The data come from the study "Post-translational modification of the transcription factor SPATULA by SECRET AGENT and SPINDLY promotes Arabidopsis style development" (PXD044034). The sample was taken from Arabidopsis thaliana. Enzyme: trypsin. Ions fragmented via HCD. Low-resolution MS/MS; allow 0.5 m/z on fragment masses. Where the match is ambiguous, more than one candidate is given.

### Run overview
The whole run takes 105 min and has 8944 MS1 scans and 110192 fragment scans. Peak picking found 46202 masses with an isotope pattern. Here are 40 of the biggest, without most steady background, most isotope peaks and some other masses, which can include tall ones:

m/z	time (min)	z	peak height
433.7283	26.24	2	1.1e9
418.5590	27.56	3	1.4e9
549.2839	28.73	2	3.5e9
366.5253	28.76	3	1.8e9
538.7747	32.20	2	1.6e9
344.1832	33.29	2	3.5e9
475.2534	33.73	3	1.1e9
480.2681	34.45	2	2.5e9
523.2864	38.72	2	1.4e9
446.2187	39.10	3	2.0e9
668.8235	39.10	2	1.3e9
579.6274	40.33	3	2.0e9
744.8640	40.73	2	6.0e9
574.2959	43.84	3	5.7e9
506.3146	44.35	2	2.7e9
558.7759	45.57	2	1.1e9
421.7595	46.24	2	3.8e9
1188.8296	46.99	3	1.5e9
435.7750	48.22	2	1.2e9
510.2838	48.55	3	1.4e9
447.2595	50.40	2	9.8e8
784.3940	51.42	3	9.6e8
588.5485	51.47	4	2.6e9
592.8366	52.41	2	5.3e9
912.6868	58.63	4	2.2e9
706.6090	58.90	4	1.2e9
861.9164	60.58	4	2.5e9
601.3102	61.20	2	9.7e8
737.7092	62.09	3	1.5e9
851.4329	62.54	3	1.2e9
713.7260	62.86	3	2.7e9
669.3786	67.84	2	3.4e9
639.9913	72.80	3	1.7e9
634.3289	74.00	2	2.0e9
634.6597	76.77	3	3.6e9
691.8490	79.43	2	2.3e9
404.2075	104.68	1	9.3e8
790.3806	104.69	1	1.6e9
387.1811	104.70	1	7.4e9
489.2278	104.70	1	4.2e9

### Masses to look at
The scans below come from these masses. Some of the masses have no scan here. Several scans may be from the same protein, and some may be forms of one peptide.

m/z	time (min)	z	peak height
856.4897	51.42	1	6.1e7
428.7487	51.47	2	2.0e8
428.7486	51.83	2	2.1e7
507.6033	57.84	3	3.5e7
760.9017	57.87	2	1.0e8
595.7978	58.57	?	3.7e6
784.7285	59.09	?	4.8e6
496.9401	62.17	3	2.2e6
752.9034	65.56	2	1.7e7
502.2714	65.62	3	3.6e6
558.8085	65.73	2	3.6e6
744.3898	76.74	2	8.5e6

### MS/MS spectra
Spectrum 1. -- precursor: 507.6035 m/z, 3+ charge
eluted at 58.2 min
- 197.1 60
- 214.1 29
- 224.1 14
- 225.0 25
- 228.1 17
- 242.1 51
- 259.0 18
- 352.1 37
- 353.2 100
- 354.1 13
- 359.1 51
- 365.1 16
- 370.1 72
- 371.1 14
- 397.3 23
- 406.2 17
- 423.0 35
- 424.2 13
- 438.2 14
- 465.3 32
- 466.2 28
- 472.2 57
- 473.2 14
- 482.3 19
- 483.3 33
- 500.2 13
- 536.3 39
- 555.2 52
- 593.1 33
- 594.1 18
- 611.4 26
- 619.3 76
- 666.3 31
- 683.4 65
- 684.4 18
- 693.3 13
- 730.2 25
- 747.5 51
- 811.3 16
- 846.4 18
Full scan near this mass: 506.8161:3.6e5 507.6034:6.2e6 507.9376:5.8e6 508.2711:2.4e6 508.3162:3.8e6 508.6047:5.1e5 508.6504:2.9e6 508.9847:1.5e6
Top hit: QLQLQVQM[+15.9949]LTM[+15.9949]R (99%)
Protein: Transcription factor SPATULA (SPT, Q9FUA4)
Fragment annotation: 423.0 is y3 | 536.3 is y4 | 683.4 is y5 | 811.3 is y6 | 242.1 is b2 | 370.1 is b3 | 483.3 is b4 | 611.4 is b5 | 397.3 is y6-H2O++ | 224.1 is b2-H2O | 225.0 is b2-NH3 | 465.3 is b4-H2O | 214.1 is a2 | 406.2 is y6++ or y3-NH3 | 371.1 is b3 13C | 424.2 is y3 13C | 684.4 is y5 13C

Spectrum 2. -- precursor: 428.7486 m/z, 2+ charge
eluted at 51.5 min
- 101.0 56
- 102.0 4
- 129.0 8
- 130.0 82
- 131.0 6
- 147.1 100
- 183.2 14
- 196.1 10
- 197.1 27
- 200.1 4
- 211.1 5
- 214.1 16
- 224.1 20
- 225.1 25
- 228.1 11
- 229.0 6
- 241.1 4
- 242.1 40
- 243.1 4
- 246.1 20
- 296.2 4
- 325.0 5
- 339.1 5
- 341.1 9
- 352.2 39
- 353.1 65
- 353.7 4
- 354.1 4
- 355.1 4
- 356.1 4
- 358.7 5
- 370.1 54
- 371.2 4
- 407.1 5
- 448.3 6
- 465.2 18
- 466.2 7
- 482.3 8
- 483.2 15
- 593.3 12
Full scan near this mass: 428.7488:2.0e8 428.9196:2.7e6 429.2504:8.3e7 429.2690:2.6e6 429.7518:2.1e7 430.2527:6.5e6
Against scan 1, this peptide measures about 664.31 Da lighter. Shared peaks include scan 1's b2, b3 and b4. Shifted by that mass: scan 1's y6 to 147.1 (y1 here).
Top hit: QLQLQVQ (99%)
Protein: Transcription factor SPATULA (SPT, Q9FUA4) (or a close relative)
Fragment annotation: 147.1 is y1 | 246.1 is y2 | 242.1 is b2 | 370.1 is b3 | 483.2 is b4 | 129.0 is y1-H2O | 130.0 is y1-NH3 | 228.1 is y2-H2O | 356.1 is y3-H2O | 224.1 is b2-H2O | 225.1 is b2-NH3 | 352.2 is b3-H2O | 353.1 is b3-NH3 | 465.2 is b4-H2O | 593.3 is b5-H2O | 101.0 is a1 | 214.1 is a2 | 371.2 is b3 13C

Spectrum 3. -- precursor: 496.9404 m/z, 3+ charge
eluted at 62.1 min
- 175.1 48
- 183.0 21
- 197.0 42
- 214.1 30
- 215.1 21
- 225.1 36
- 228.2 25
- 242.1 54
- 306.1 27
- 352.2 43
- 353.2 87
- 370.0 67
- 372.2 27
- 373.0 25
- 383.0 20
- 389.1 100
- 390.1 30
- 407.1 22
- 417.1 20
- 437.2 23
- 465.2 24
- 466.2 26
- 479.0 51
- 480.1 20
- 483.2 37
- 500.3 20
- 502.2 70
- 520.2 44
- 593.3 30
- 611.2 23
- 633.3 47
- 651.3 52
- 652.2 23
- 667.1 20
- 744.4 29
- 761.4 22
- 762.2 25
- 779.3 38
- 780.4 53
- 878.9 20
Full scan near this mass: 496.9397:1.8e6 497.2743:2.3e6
Compared with scan 1, the neutral mass is about 31.99 Da lighter. The peaks in common include scan 1's b2, b3, b4 and b5. Shifted by that mass: scan 1's y5 to 651.3, y6 to 779.3.
Top hit: QLQLQVQMLTMR (99%)
Protein: Transcription factor SPATULA (SPT, Q9FUA4)
Fragment annotation: 175.1 is y1 | 306.1 is y2 | 407.1 is y3 | 520.2 is y4 | 651.3 is y5 | 779.3 is y6 | 242.1 is b2 | 370.0 is b3 | 483.2 is b4 | 611.2 is b5 | 761.4 is y6-H2O | 225.1 is b2-NH3 | 352.2 is b3-H2O | 465.2 is b4-H2O | 466.2 is b4-NH3 | 593.3 is b5-H2O | 214.1 is a2 | 652.2 is y5 13C

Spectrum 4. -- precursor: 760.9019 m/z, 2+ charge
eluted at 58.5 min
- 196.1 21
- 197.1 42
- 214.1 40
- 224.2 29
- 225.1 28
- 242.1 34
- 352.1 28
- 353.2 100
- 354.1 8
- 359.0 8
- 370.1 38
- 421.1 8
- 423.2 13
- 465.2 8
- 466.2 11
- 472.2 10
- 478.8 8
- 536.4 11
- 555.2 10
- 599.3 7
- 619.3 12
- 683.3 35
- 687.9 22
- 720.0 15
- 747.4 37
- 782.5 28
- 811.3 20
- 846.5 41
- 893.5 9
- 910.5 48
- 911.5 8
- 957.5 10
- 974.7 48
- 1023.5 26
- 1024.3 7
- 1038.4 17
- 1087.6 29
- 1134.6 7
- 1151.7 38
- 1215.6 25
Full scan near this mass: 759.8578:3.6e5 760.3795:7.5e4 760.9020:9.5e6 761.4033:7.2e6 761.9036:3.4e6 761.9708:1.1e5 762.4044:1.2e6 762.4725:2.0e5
Same neutral mass as scan 1, in a different charge state and at about the same time. Shared peaks include that scan's b2, b3, y3, y4, y5 and y6.
Top hit: QLQLQVQM[+15.9949]LTM[+15.9949]R (99%)
Protein: Transcription factor SPATULA (SPT, Q9FUA4)
Fragment annotation: 423.2 is y3 | 536.4 is y4 | 683.3 is y5 | 811.3 is y6 | 910.5 is y7 | 1038.4 is y8 | 1151.7 is y9 | 242.1 is b2 | 370.1 is b3 | 893.5 is y7-NH3 | 1134.6 is y9-NH3 | 687.9 is y11-H2O++ | 224.2 is b2-H2O | 352.1 is b3-H2O | 353.2 is b3-NH3 | 465.2 is b4-H2O | 466.2 is b4-NH3 | 214.1 is a2 | 957.5 is a8 | 354.1 is b3-NH3 13C | 911.5 is y7 13C

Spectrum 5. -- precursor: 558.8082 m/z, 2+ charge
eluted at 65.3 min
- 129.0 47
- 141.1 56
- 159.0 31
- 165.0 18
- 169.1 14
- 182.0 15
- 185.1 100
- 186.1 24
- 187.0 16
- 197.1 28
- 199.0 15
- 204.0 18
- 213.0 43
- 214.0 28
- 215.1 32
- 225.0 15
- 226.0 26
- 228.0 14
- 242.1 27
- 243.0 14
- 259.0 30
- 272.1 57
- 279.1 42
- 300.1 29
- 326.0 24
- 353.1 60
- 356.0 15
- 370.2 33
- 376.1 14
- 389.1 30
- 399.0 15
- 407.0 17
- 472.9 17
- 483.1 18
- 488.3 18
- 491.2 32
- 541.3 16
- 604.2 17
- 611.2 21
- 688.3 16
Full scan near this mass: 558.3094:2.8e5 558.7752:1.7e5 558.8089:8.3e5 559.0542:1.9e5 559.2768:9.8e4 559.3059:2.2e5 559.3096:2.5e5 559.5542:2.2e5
Relative to scan 1, this peptide measures about 404.19 Da lighter. The peaks in common include scan 1's b2, b3, b4 and b5. Moved by the same mass: that scan's y5 to 279.1 (y2 here), y6 to 407.0 (y3 here).
Top hit: QLQLQVQM[+15.9949]L (98%)
Protein: Transcription factor SPATULA (SPT, Q9FUA4)
Fragment annotation: 279.1 is y2 | 407.0 is y3 | 242.1 is b2 | 370.2 is b3 | 483.1 is b4 | 611.2 is b5 | 389.1 is y3-H2O | 225.0 is b2-NH3 | 353.1 is b3-NH3

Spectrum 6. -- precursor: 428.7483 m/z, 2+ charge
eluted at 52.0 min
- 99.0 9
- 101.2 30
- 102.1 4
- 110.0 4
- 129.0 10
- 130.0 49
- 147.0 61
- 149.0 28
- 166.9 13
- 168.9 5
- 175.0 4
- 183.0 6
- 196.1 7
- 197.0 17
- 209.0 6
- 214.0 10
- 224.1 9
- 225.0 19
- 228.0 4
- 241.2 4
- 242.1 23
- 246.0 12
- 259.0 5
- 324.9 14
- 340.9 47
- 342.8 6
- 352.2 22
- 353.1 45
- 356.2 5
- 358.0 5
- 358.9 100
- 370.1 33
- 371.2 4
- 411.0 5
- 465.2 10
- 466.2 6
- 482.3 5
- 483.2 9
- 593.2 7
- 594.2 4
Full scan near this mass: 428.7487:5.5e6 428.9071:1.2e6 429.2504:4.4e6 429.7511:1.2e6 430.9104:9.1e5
The same precursor as scan 2. Recurring here: that scan's b2, b3, b4, y1 and y2.
Top hit: QLQLQVQ (99%)
Protein: Transcription factor SPATULA (SPT, Q9FUA4) (or a close relative)
Fragment annotation: 147.0 is y1 | 246.0 is y2 | 242.1 is b2 | 370.1 is b3 | 483.2 is b4 | 129.0 is y1-H2O | 130.0 is y1-NH3 | 228.0 is y2-H2O | 224.1 is b2-H2O | 225.0 is b2-NH3 | 352.2 is b3-H2O | 353.1 is b3-NH3 | 465.2 is b4-H2O | 214.0 is a2 | 371.2 is b3 13C

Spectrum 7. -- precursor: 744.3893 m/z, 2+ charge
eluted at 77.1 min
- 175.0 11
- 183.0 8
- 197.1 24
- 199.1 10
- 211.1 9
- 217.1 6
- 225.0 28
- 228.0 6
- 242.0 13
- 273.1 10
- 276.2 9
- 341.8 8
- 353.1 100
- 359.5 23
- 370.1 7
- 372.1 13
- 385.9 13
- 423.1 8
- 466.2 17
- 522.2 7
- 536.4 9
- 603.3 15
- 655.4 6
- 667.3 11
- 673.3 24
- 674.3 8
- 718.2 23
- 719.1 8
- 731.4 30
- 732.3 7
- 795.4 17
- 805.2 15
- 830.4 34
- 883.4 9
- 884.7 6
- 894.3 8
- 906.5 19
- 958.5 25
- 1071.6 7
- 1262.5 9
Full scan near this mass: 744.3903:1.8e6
Top hit: [-17.0265]-QLQLQVQMLTM[+15.9949]R (98%)
Protein: Transcription factor SPATULA (SPT, Q9FUA4)
Fragment annotation: 175.0 is y1 | 423.1 is y3 | 536.4 is y4 | 667.3 is y5 | 795.4 is y6 | 894.3 is y7 | 225.0 is b2 | 353.1 is b3 | 466.2 is b4 | 197.1 is a2

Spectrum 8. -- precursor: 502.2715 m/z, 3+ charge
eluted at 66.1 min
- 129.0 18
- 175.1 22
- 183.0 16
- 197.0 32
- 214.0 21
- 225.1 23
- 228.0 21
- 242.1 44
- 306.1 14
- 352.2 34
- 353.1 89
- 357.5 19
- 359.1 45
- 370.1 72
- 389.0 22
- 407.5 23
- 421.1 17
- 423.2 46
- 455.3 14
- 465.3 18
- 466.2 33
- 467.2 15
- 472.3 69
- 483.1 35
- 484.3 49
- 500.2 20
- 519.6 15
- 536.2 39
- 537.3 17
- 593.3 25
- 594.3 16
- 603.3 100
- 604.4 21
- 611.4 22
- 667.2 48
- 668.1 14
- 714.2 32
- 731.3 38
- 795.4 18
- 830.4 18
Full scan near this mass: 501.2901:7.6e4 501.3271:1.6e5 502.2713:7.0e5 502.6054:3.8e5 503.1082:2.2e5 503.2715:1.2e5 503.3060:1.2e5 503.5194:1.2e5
Against scan 1, the neutral mass is about 16.00 Da lighter. Recurring here: that scan's b2, b3, b4, b5, y3 and y4. Moved by the same mass: that scan's y5 to 667.2, y6 to 795.4.
Top hit: QLQLQVQMLTM[+15.9949]R (98%)
Protein: Transcription factor SPATULA (SPT, Q9FUA4)
Fragment annotation: 175.1 is y1 | 423.2 is y3 | 536.2 is y4 | 667.2 is y5 | 795.4 is y6 | 242.1 is b2 | 370.1 is b3 | 483.1 is b4 | 611.4 is b5 | 225.1 is b2-NH3 | 352.2 is b3-H2O | 465.3 is b4-H2O | 593.3 is b5-H2O | 214.0 is a2 | 455.3 is a4 | 537.3 is y4 13C | 668.1 is y5 13C

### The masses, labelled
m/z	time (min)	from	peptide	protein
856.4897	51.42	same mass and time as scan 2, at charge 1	QLQLQVQ	SPT (or a close relative)
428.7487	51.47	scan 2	QLQLQVQ	SPT (or a close relative)
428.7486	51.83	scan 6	QLQLQVQ	SPT (or a close relative)
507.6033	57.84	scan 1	QLQLQVQM[+15.9949]LTM[+15.9949]R	SPT
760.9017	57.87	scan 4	QLQLQVQM[+15.9949]LTM[+15.9949]R	SPT
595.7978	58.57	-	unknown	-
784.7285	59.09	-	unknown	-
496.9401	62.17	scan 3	QLQLQVQMLTMR	SPT
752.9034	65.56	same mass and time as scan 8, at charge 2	QLQLQVQMLTM[+15.9949]R	SPT
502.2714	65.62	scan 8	QLQLQVQMLTM[+15.9949]R	SPT
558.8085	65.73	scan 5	QLQLQVQM[+15.9949]L	SPT
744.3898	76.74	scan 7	[-17.0265]-QLQLQVQMLTM[+15.9949]R	SPT

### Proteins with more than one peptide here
- Scans 1, 2, 3, 4, 5, 6, 7 and 8: 3 peptides of Transcription factor SPATULA (SPT, Q9FUA4). These scans cover residues 245-256 of its 373 residues. 1 of the peptides could also come from a close relative.